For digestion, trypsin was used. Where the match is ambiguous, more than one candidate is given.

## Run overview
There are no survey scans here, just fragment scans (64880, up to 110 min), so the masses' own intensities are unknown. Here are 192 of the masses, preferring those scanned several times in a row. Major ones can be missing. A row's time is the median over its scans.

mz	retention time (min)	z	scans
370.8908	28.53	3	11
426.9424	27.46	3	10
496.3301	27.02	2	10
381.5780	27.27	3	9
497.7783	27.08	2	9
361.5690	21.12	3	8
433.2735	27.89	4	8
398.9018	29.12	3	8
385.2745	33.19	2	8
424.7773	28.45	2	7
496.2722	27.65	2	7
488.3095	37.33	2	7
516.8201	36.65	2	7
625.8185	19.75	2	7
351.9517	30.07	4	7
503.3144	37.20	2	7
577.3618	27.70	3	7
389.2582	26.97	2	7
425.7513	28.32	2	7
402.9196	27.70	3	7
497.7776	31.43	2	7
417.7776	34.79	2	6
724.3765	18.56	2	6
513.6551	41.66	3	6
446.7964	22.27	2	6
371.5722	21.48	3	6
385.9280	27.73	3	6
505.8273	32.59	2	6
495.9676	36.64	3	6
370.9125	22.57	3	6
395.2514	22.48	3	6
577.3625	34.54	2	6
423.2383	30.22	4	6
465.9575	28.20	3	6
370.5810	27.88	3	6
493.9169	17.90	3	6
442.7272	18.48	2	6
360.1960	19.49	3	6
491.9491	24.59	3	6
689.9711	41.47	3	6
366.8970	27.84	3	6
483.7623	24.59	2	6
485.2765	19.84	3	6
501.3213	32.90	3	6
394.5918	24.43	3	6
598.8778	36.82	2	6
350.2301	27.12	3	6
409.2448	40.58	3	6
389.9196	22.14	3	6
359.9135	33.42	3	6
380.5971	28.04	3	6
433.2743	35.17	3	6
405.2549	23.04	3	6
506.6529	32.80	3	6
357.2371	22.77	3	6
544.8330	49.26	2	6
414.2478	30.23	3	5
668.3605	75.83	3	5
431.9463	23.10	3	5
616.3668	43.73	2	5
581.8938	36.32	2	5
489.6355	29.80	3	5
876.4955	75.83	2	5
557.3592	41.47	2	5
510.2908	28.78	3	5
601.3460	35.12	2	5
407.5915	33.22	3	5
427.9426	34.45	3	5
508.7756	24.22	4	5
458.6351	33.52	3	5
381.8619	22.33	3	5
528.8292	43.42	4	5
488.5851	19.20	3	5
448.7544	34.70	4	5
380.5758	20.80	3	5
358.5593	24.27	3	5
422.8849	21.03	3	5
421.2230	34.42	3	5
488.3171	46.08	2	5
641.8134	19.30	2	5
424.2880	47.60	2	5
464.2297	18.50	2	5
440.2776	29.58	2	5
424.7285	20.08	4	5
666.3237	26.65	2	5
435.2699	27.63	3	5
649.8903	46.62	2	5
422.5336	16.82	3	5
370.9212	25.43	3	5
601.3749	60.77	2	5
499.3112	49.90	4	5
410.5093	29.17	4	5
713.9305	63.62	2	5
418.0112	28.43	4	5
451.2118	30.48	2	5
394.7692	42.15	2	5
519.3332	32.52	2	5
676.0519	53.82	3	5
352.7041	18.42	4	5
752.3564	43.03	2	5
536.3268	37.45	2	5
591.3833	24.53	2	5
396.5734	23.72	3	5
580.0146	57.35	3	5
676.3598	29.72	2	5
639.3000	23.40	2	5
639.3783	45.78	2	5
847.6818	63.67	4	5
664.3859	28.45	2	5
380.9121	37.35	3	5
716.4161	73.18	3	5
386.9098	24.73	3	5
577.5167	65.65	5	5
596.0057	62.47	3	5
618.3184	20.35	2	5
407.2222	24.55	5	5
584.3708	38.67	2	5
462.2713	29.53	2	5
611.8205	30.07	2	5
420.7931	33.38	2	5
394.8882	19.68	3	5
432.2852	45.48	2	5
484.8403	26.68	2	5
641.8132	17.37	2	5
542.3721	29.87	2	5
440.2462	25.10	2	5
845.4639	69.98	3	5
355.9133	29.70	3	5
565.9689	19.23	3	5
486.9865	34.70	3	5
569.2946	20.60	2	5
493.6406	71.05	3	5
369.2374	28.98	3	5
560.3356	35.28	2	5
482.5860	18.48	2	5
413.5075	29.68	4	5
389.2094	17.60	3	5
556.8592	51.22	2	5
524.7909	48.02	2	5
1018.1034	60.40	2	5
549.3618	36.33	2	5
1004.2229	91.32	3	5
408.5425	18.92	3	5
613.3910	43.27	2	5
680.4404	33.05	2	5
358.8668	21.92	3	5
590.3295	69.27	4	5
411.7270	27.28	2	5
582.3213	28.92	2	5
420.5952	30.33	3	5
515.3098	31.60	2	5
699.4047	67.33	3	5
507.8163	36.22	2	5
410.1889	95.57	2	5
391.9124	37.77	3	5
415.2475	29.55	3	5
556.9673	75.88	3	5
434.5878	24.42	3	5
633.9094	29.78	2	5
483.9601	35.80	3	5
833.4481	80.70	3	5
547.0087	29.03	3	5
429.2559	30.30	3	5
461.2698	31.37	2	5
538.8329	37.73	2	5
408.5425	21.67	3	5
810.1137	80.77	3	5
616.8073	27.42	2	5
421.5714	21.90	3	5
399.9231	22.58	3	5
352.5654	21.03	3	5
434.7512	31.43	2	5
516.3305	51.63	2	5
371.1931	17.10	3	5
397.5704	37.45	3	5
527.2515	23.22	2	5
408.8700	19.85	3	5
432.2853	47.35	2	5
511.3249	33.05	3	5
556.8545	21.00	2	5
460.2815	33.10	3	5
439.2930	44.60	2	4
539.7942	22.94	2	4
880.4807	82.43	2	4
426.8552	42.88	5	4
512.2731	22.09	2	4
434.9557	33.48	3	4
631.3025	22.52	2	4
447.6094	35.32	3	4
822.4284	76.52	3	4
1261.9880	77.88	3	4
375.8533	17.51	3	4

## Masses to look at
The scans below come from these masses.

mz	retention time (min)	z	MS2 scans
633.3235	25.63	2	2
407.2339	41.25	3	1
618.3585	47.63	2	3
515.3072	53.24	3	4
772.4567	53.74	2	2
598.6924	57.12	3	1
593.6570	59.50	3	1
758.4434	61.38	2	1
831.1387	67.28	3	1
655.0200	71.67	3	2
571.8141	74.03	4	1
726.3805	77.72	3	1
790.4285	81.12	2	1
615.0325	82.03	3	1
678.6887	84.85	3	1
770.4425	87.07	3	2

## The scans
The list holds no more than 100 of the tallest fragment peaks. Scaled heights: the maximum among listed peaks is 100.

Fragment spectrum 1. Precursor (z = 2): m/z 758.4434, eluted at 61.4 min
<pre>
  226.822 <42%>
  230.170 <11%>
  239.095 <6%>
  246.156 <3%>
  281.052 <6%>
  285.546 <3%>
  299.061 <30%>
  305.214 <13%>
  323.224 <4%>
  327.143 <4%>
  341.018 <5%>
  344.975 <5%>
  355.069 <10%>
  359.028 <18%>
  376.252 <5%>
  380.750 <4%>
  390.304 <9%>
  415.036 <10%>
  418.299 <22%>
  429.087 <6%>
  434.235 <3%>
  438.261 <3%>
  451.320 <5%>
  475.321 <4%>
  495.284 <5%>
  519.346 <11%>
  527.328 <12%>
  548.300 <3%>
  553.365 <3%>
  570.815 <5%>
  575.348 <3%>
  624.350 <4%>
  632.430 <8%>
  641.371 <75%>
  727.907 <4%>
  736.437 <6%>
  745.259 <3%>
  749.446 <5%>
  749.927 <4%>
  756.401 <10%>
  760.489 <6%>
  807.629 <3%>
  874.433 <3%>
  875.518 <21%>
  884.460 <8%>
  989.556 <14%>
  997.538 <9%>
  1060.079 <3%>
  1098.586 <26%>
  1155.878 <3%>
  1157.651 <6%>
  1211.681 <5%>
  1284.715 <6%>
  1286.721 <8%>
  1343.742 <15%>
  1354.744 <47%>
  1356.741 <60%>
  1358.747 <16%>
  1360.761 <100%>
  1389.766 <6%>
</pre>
Rank 1: (tmtpro)-LTLQDNPAIAR
Est. probability: 0.99
Alternative assignments: none found
Annotation: y2 at 246.156, cleaved tag at 305.214, a1 at 390.304, b1 at 418.299, b2 at 519.346, y5 at 527.328, y6-NH3 at 624.350, b3 at 632.430, y6 at 641.371, prec-H2O++ at 749.446, prec-NH3++ at 749.927, y7 at 756.401, b4 at 760.489, b5 at 875.518, y8 at 884.460, b6 at 989.556, y9 at 997.538, y10 at 1098.586, b8 at 1157.651

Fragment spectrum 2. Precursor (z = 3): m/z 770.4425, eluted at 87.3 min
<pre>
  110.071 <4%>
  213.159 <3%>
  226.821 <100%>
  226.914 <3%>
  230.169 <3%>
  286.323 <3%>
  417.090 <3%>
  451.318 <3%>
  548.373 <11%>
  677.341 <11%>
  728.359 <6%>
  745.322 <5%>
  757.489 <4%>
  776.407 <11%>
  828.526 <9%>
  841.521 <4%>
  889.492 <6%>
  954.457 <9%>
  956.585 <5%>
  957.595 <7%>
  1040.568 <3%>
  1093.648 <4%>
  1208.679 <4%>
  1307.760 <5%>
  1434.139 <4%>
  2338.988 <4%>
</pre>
Rank 1: (tmtpro)-N(deam)DAAVLLVDHQAGLLSLVR
Est. probability: 0.90
Alternative assignments: none found
Annotation: immonium H at 110.071, b4 at 677.341, y7 at 757.489, b5 at 776.407, y8 at 828.526, b6 at 889.492, y9 at 956.585, y9 isotope at 957.595, y10 at 1093.648, y11 at 1208.679

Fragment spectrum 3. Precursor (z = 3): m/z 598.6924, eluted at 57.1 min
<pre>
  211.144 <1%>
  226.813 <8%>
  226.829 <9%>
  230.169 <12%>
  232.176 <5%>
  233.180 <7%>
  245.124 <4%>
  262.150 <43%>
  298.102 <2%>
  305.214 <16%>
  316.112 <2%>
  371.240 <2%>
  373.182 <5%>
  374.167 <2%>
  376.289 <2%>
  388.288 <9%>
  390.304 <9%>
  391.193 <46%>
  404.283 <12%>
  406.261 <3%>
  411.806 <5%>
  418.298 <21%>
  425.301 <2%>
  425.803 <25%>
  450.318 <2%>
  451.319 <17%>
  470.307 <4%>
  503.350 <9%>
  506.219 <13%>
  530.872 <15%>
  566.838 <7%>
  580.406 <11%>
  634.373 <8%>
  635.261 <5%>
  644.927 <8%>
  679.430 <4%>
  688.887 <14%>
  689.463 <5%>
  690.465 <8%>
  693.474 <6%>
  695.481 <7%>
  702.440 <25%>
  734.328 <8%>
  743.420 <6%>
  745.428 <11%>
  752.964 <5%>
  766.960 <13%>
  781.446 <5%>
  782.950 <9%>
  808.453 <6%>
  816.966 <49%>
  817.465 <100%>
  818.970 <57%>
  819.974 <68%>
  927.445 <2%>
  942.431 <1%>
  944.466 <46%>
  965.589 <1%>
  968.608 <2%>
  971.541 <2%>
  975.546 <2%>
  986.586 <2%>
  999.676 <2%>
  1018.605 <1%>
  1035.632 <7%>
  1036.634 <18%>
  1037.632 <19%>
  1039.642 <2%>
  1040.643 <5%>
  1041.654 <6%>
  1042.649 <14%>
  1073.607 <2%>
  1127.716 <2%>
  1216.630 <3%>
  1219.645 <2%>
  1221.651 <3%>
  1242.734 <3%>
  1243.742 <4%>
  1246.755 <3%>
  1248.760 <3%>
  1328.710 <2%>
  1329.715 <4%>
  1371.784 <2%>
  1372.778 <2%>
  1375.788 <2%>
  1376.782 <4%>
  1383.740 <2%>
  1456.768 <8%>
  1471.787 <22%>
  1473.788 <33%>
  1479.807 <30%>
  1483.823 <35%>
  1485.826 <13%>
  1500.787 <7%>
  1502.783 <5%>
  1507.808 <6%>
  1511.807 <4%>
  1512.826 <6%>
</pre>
Rank 1: (tmtpro)-IK(tmtpro)PLVEDESR
Est. probability: 0.99
Alternative assignments: none found
Annotation: y2-NH3 at 245.124, y2 at 262.150, cleaved tag at 305.214, y3-H2O at 373.182, y3-NH3 at 374.167, a1 at 390.304, y3 at 391.193, b1 at 418.298, b2++ at 425.803, y4 at 506.219, b4++ at 530.872, b5++ at 580.406, y5 at 635.261, b6++ at 644.927, y9++ at 688.887, b7++ at 702.440, y6 at 734.328, b8++ at 766.960, y8-NH3 at 927.445, y8 at 944.466

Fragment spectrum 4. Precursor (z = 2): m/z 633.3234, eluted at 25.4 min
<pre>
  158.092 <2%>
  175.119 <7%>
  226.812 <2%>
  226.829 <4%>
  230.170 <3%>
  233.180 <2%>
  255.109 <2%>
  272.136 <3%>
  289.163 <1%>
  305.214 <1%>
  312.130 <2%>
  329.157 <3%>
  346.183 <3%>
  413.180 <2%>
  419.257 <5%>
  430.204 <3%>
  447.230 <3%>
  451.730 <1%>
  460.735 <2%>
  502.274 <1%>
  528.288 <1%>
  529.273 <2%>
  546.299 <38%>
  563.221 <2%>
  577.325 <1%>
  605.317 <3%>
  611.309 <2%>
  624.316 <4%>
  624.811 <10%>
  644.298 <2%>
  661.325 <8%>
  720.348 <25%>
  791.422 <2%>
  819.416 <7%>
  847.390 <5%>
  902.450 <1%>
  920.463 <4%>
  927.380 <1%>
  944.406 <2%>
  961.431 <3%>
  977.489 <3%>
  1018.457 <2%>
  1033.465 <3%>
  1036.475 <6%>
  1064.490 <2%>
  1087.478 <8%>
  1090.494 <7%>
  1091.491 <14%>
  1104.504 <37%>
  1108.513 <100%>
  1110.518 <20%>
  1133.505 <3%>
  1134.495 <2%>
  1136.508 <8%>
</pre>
Rank 1: (tmtpro)-NGEDVTGNR
Est. probability: 0.99
Alternative assignments: none found
Annotation: y1-NH3 at 158.092, y1 at 175.119, y2-NH3 at 272.136, y2 at 289.163, cleaved tag at 305.214, y3-NH3 at 329.157, y3 at 346.183, b1 at 419.257, y4-NH3 at 430.204, y4 at 447.230, y5-H2O at 528.288, y5-NH3 at 529.273, y5 at 546.299, a3 at 577.325, b3 at 605.317, prec-H2O++ at 624.316, prec-NH3++ at 624.811, y6-NH3 at 644.298, y6 at 661.325, b4 at 720.348, a5 at 791.422, b5 at 819.416, y8 at 847.390, b6-H2O at 902.450, b6 at 920.463, b7 at 977.489

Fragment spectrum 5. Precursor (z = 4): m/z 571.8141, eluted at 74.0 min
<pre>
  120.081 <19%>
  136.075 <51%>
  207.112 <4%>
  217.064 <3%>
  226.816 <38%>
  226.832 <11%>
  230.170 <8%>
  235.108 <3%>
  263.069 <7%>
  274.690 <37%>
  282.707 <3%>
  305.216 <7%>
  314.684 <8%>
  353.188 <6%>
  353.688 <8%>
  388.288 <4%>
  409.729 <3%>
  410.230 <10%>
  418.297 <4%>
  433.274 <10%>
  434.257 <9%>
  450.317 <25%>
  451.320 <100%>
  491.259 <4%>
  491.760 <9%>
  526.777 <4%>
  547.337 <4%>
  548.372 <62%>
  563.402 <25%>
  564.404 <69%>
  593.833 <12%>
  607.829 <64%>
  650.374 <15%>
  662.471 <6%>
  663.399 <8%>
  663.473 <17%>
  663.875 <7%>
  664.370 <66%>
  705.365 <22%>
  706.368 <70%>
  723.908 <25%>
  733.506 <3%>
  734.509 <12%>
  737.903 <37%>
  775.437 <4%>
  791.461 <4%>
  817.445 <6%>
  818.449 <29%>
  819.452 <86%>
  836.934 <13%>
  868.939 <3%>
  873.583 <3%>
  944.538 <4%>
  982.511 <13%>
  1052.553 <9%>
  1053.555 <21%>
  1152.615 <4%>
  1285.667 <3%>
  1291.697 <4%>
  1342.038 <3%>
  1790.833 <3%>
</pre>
Rank 1: (tmtpro)-EIPMRPGQ(deam)LFM(ox)DPK(tmtpro)
Est. probability: 0.95
Alternative assignments: none found
Annotation: immonium F at 120.081, y2++ at 274.690, cleaved tag at 305.216, b1 at 434.257, y1 at 451.320, b2 at 547.337, y2 at 548.372, b8++ at 607.829, y3 at 663.399, b9++ at 664.370, b10++ at 737.903, b4 at 775.437, b12++ at 868.939, y6-NH3 at 1053.555

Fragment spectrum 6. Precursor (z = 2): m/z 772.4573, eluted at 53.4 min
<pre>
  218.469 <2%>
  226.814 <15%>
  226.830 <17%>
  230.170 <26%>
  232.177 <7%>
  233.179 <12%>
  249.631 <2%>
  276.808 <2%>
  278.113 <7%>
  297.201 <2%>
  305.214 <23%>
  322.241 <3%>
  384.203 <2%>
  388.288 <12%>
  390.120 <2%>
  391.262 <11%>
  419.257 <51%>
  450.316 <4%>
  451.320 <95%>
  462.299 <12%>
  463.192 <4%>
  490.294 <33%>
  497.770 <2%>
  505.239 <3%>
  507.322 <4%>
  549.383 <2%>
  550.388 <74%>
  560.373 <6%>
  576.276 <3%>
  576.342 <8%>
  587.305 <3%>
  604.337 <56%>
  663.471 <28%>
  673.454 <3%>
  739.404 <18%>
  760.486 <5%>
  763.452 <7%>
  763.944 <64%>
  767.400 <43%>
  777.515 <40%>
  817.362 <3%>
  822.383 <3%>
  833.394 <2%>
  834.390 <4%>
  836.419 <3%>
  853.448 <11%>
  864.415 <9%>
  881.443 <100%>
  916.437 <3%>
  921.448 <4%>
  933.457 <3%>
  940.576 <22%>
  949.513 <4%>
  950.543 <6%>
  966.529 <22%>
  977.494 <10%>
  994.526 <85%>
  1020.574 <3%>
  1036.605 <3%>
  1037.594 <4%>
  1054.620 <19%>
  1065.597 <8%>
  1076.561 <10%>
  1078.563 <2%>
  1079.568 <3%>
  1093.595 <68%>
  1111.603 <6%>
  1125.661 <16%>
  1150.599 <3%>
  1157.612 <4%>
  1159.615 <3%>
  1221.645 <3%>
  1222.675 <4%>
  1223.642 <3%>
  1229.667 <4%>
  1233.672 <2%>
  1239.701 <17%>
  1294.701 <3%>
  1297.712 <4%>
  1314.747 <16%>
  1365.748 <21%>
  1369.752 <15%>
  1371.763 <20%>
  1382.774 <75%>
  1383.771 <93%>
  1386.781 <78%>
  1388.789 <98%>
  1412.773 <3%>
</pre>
Rank 1: (tmtpro)-NANYNIVK(tmtpro)
Est. probability: 0.99
Alternative assignments: none found
Annotation: internal NY at 278.113, cleaved tag at 305.214, a1 at 391.262, b1 at 419.257, y1 at 451.320, a2 at 462.299, internal ANYN at 463.192, b2 at 490.294, internal NYNI at 505.239, y2 at 550.388, a3 at 576.342, b3-NH3 at 587.305, b3 at 604.337, y3 at 663.471, a4 at 739.404, y4-NH3 at 760.486, prec-H2O++ at 763.452, prec-NH3++ at 763.944, b4 at 767.400, y4 at 777.515, a5 at 853.448, b5-NH3 at 864.415, b5 at 881.443, y5 at 940.576, a6 at 966.529, b6-NH3 at 977.494, b6 at 994.526, y6-NH3 at 1037.594, y6 at 1054.620, a7 at 1065.597, b7-NH3 at 1076.561, b7 at 1093.595, y7 at 1125.661

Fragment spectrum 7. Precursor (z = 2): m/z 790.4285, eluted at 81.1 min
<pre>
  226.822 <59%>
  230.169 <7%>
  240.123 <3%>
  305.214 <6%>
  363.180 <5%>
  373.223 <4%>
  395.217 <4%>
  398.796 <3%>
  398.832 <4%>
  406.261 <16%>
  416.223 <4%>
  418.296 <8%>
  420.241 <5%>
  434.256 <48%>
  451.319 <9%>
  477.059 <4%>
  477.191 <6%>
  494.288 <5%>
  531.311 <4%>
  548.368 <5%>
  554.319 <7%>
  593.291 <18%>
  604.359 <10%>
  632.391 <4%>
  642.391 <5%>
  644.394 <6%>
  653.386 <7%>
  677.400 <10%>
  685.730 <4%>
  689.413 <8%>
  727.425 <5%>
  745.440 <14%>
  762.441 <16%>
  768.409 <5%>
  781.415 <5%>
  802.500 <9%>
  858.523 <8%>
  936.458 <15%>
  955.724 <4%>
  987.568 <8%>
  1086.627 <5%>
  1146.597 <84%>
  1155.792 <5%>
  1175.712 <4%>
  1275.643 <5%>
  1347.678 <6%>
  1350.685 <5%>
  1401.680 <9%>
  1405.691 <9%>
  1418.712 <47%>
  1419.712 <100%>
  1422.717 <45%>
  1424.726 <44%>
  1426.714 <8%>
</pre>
Rank 1: (tmtpro)-EPLTLEVMGMR
Est. probability: 0.99
Alternative assignments: none found
Annotation: cleaved tag at 305.214, y3 at 363.180, a1 at 406.261, b1 at 434.256, y4-NH3 at 477.191, b2 at 531.311, internal PLTLE at 554.319, y5 at 593.291, b3 at 644.394, internal PLTLEV at 653.386, b4-H2O at 727.425, b4 at 745.440, prec-H2O++ at 781.415, b5 at 858.523, y8 at 936.458, b6 at 987.568, b7 at 1086.627, y10 at 1146.597

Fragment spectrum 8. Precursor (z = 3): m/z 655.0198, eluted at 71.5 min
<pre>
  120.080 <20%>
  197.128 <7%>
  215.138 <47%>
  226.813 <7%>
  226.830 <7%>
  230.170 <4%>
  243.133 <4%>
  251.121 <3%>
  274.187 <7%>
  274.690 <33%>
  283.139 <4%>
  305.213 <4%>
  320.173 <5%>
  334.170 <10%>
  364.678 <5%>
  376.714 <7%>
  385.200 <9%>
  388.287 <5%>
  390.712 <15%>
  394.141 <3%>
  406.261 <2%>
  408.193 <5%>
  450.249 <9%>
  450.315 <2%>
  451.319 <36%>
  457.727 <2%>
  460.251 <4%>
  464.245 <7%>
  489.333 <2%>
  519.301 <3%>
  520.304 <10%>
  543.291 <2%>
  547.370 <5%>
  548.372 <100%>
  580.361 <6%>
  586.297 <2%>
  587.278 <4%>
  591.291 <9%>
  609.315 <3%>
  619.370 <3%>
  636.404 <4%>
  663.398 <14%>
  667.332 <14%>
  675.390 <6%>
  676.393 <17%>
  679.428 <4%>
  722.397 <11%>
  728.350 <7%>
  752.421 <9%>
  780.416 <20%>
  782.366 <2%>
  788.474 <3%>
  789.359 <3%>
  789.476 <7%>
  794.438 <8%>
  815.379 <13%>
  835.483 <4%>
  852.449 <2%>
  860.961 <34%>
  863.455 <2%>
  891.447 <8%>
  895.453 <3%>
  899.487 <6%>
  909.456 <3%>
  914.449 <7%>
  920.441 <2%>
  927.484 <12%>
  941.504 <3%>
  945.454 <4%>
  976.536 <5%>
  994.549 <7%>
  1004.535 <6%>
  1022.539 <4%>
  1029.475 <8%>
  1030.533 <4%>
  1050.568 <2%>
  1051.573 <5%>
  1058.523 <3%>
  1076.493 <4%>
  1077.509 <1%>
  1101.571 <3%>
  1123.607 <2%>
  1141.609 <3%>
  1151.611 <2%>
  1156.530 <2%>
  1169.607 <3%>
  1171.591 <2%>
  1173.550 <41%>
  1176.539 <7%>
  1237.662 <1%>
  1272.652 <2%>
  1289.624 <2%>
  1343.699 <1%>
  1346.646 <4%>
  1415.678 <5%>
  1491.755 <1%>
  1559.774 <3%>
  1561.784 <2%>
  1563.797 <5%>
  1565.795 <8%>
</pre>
Relative to scan 5, this peptide measures about 321.19 Da lighter. The peaks in common include scan 5's y1, y2, y2++ and y3.
Rank 1: EIPMRPGQLFMDPK(tmtpro)
Est. probability: 0.99
Alternative assignments: none found
Annotation: immonium F at 120.080, a2 at 215.138, b2 at 243.133, y2++ at 274.690, internal PGQ at 283.139, cleaved tag at 305.213, internal PMR at 385.200, internal FMD at 394.141, y1 at 451.319, internal PGQLF at 543.291, y2 at 548.372, b5-H2O at 609.315, y3 at 663.398, internal PMRPGQ at 667.332, y4 at 794.438, y12-NH3++ at 852.449, y12++ at 860.961, b8-H2O at 891.447, b8 at 909.456, y5 at 941.504, a9 at 994.549, b9-H2O at 1004.535, b9 at 1022.539, a10 at 1141.609, b10 at 1169.607, b12 at 1415.678

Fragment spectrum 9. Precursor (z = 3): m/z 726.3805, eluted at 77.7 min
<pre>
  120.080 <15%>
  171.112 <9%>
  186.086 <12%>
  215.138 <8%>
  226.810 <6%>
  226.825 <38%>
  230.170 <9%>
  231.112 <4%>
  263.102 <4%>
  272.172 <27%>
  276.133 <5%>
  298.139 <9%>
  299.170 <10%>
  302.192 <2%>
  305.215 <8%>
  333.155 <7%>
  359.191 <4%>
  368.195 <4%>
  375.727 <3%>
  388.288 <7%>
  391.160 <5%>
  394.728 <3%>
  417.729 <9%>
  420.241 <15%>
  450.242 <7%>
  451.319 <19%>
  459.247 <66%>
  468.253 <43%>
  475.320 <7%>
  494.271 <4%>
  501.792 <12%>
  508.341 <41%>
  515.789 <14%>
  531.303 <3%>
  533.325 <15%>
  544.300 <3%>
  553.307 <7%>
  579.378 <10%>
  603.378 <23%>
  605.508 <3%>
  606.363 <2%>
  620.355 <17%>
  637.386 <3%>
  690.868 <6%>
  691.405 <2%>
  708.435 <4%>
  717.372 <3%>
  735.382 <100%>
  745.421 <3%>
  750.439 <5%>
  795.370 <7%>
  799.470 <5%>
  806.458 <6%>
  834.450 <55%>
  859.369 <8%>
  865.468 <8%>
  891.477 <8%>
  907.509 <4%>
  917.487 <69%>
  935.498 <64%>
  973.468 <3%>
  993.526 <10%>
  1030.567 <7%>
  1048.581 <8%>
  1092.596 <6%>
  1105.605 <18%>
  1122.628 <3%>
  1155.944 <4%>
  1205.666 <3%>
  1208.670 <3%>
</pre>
Rank 1: (tmtpro)-GLQFDQVILPGM(ox)GNDPR
Est. probability: 0.90
Alternative assignments: none found
Annotation: immonium F at 120.080, y2 at 272.172, cleaved tag at 305.215, b2 at 475.320, b3 at 603.378, b4 at 750.439, y8-CH4SO at 795.370, y8 at 859.369, b5 at 865.468, b6 at 993.526, b7 at 1092.596, b8 at 1205.666

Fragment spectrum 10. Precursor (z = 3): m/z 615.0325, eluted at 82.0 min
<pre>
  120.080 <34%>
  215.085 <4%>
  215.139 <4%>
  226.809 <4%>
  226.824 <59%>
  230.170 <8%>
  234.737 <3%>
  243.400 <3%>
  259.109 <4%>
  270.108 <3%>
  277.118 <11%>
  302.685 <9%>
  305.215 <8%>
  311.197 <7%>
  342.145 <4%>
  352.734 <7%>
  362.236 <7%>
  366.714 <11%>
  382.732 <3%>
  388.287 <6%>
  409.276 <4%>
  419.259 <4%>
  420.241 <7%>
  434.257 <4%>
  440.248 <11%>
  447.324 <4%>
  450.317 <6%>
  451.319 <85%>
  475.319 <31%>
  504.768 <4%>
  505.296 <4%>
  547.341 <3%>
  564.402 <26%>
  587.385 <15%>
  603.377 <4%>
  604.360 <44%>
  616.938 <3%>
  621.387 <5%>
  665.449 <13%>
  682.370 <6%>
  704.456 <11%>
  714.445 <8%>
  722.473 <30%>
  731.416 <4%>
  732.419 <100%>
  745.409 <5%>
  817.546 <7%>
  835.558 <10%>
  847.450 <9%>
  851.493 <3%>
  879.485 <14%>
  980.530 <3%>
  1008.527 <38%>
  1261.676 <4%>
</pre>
Rank 1: (tmtpro)-GLEQFELGTLK(tmtpro)
Est. probability: 0.99
Alternative assignments: none found
Annotation: immonium F at 120.080, internal TL at 215.139, internal FE-H2O at 259.109, internal FE at 277.118, cleaved tag at 305.215, y4-H2O++ at 352.734, b1 at 362.236, y5-H2O++ at 409.276, a2 at 447.324, y1 at 451.319, b2 at 475.319, y2 at 564.402, b3 at 604.360, y3 at 665.449, y4-H2O at 704.456, y4 at 722.473, b4 at 732.419, y5-H2O at 817.546, y5 at 835.558, a5 at 851.493, b5 at 879.485, a6 at 980.530, b6 at 1008.527, b9-H2O at 1261.676

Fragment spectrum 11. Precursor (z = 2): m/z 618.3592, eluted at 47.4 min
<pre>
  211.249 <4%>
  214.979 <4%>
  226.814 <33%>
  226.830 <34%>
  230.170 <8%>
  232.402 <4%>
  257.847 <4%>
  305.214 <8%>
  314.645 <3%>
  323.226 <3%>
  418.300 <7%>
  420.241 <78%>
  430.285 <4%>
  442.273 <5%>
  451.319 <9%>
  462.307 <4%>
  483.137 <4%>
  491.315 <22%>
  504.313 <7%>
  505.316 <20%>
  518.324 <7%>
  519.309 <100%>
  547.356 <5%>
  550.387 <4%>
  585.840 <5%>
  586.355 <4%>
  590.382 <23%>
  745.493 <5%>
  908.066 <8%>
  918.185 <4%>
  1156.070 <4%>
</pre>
Rank 1: no peptide assigned

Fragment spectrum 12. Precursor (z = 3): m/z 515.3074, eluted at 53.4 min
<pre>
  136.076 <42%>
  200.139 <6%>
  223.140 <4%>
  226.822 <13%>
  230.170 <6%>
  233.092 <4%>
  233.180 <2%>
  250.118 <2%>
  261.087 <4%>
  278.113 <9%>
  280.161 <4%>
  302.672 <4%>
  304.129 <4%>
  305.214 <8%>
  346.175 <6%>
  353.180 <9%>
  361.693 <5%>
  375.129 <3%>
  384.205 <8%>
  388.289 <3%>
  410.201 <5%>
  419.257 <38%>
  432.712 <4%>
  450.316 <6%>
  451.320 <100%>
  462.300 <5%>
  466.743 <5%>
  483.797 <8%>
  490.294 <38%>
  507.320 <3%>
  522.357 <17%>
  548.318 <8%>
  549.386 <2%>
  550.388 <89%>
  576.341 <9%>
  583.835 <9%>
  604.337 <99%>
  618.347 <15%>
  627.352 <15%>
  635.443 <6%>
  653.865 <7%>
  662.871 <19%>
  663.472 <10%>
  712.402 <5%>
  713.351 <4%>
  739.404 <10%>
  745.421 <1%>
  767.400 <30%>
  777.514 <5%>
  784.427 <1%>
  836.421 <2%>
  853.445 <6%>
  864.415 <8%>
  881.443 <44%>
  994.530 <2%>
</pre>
The same neutral mass as scan 6, in a different charge state and at about the same time. Shared peaks include that scan's b3, b4, b5, b6, y1, y2, y3 and y4.
Rank 1: (tmtpro)-NANYNIVK(tmtpro)
Est. probability: 0.99
Alternative assignments: none found
Annotation: immonium Y at 136.076, internal NY-CO at 250.118, internal NY at 278.113, cleaved tag at 305.214, b1 at 419.257, y1 at 451.320, a2 at 462.300, b2 at 490.294, y2 at 550.388, a3 at 576.341, b3 at 604.337, y3 at 663.472, a4 at 739.404, b4 at 767.400, y4 at 777.514, a5 at 853.445, b5-NH3 at 864.415, b5 at 881.443, b6 at 994.530

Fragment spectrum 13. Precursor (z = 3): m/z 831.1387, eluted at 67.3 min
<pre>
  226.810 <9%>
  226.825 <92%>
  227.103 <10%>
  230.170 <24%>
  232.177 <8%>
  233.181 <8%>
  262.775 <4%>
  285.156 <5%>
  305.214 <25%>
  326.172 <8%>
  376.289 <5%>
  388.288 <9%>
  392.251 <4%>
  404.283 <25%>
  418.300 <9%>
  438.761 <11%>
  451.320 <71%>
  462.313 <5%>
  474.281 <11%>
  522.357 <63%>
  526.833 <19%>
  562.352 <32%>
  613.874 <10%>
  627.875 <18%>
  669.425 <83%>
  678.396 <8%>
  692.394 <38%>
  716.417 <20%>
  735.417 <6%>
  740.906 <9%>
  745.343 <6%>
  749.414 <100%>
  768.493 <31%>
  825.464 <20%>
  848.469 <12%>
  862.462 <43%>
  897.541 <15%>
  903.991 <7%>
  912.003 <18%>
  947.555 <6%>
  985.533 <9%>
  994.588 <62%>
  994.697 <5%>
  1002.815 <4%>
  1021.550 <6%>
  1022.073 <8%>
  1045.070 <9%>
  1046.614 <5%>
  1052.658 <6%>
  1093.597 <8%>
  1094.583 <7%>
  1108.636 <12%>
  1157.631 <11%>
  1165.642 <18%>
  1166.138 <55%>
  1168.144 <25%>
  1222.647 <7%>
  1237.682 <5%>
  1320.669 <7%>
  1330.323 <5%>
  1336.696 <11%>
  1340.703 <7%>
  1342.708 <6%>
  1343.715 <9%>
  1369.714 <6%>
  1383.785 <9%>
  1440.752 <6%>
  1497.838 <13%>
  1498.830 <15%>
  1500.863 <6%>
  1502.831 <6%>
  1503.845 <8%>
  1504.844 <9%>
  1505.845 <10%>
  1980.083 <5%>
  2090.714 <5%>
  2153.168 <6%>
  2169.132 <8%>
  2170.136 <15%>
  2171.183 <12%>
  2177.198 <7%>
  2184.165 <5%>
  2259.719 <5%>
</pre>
Rank 1: (tmtpro)-VSK(tmtpro)EAMENPEVFAK(tmtpro)
Est. probability: 0.99
Alternative assignments: none found
Annotation: internal PE at 227.103, cleaved tag at 305.214, internal PEV at 326.172, a1 at 376.289, b1 at 404.283, y1 at 451.320, b3++ at 462.313, y2 at 522.357, b4++ at 526.833, b5++ at 562.352, b6++ at 627.875, y3 at 669.425, b7++ at 692.394, b8-NH3++ at 740.906, b8++ at 749.414, y4 at 768.493, prec-NH3+++ at 825.464, b10++ at 862.462, y5 at 897.541, b11++ at 912.003, b12++ at 985.533, y6 at 994.588, b4 at 1052.658, y7 at 1108.636, y8 at 1237.682, b7 at 1383.785

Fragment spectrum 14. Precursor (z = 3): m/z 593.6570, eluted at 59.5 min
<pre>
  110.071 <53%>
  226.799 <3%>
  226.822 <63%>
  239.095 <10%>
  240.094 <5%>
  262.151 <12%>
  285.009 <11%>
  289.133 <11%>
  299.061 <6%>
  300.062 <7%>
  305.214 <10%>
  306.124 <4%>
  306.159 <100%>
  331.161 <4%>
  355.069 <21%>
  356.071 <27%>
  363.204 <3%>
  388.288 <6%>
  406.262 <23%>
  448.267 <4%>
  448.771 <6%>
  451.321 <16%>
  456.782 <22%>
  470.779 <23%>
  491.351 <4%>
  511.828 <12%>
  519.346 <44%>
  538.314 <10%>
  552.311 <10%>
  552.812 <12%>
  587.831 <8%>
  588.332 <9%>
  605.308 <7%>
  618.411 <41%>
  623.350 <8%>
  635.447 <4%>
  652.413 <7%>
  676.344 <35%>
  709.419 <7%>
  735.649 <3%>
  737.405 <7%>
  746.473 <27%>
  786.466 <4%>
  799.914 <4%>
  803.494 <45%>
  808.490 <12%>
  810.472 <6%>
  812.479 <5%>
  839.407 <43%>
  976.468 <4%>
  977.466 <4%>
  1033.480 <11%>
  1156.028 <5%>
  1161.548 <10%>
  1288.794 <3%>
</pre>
Rank 1: (tmtpro)-TLVQGHYAALDMR
Est. probability: 0.99
Alternative assignments: none found
Annotation: immonium H at 110.071, y2-NH3 at 289.133, cleaved tag at 305.214, y2 at 306.159, b1 at 406.262, b6++ at 470.779, a2 at 491.351, b2 at 519.346, b7++ at 552.311, b7++ isotope at 552.812, b8++ at 587.831, b8++ isotope at 588.332, y5 at 605.308, b3 at 618.411, b9++ at 623.350, y6 at 676.344, b11++ at 737.405, b4 at 746.473, b5-NH3 at 786.466, b5 at 803.494, y7 at 839.407, y8 at 976.468, y8 isotope at 977.466, y9 at 1033.480, y10 at 1161.548

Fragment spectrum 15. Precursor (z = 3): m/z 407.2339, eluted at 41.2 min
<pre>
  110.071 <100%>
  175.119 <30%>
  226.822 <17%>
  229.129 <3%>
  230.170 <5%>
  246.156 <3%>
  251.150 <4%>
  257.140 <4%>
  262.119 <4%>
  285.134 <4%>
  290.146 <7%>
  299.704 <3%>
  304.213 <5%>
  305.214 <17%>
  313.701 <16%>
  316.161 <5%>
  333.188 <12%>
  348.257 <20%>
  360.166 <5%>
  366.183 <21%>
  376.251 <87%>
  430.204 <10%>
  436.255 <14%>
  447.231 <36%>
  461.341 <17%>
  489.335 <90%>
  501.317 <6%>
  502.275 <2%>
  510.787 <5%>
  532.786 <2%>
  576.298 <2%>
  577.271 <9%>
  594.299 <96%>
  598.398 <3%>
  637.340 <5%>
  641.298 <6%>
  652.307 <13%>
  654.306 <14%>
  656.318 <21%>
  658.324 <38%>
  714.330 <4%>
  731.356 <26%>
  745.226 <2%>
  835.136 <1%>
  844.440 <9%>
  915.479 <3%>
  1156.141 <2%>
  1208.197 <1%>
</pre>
Rank 1: (tmtpro)-AIHFNSAR
Est. probability: 0.99
Alternative assignments: none found
Annotation: immonium H at 110.071, y1 at 175.119, y2-NH3 at 229.129, y2 at 246.156, internal IH at 251.150, internal HF-CO at 257.140, internal FN at 262.119, internal HF at 285.134, cleaved tag at 305.214, b3++ at 313.701, y3-NH3 at 316.161, y3 at 333.188, a1 at 348.257, y6++ at 366.183, b1 at 376.251, y4-NH3 at 430.204, y4 at 447.231, a2 at 461.341, b2 at 489.335, y5-NH3 at 577.271, y5 at 594.299, a3 at 598.398, y6-NH3 at 714.330, y6 at 731.356, y7 at 844.440

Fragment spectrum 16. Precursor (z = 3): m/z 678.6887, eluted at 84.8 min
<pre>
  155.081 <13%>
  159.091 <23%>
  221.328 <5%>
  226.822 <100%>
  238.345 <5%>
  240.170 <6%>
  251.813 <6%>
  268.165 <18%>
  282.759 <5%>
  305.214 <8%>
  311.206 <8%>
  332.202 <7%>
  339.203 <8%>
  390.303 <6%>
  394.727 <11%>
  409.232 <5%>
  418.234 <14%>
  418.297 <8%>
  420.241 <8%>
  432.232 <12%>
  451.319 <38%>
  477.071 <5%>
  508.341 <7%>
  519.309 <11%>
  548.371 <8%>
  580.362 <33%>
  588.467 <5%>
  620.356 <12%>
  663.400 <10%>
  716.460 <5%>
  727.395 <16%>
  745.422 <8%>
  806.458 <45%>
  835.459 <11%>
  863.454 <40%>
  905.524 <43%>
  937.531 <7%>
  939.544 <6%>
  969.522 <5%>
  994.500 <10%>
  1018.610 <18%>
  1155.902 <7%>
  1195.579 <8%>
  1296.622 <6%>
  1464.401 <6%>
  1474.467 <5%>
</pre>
Rank 1: (tmtpro)-DVTGWMAELM(ox)EK(tmtpro)
Est. probability: 0.99
Alternative assignments: none found
Annotation: immonium W at 159.091, cleaved tag at 305.214, b1 at 420.241, y1 at 451.319, b2 at 519.309, y2 at 580.362, b3 at 620.356, y3-CH4SO at 663.400, y3 at 727.395, a5 at 835.459, b5 at 863.454, y5-CH4SO at 905.524, y5 at 969.522, b6 at 994.500

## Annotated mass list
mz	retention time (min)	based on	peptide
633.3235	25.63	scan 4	(tmtpro)-NGEDVTGNR
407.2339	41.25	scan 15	(tmtpro)-AIHFNSAR
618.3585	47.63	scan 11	not assigned
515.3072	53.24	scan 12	(tmtpro)-NANYNIVK(tmtpro)
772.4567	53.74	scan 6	(tmtpro)-NANYNIVK(tmtpro)
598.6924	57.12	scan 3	(tmtpro)-IK(tmtpro)PLVEDESR
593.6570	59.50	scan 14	(tmtpro)-TLVQGHYAALDMR
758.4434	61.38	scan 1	(tmtpro)-LTLQDNPAIAR
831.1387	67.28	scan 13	(tmtpro)-VSK(tmtpro)EAMENPEVFAK(tmtpro)
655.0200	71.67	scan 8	EIPMRPGQLFMDPK(tmtpro)
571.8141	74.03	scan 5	(tmtpro)-EIPMRPGQ(deam)LFM(ox)DPK(tmtpro)
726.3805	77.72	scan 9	(tmtpro)-GLQFDQVILPGM(ox)GNDPR
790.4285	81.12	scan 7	(tmtpro)-EPLTLEVMGMR
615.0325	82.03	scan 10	(tmtpro)-GLEQFELGTLK(tmtpro)
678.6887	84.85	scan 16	(tmtpro)-DVTGWMAELM(ox)EK(tmtpro)
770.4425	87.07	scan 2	(tmtpro)-N(deam)DAAVLLVDHQAGLLSLVR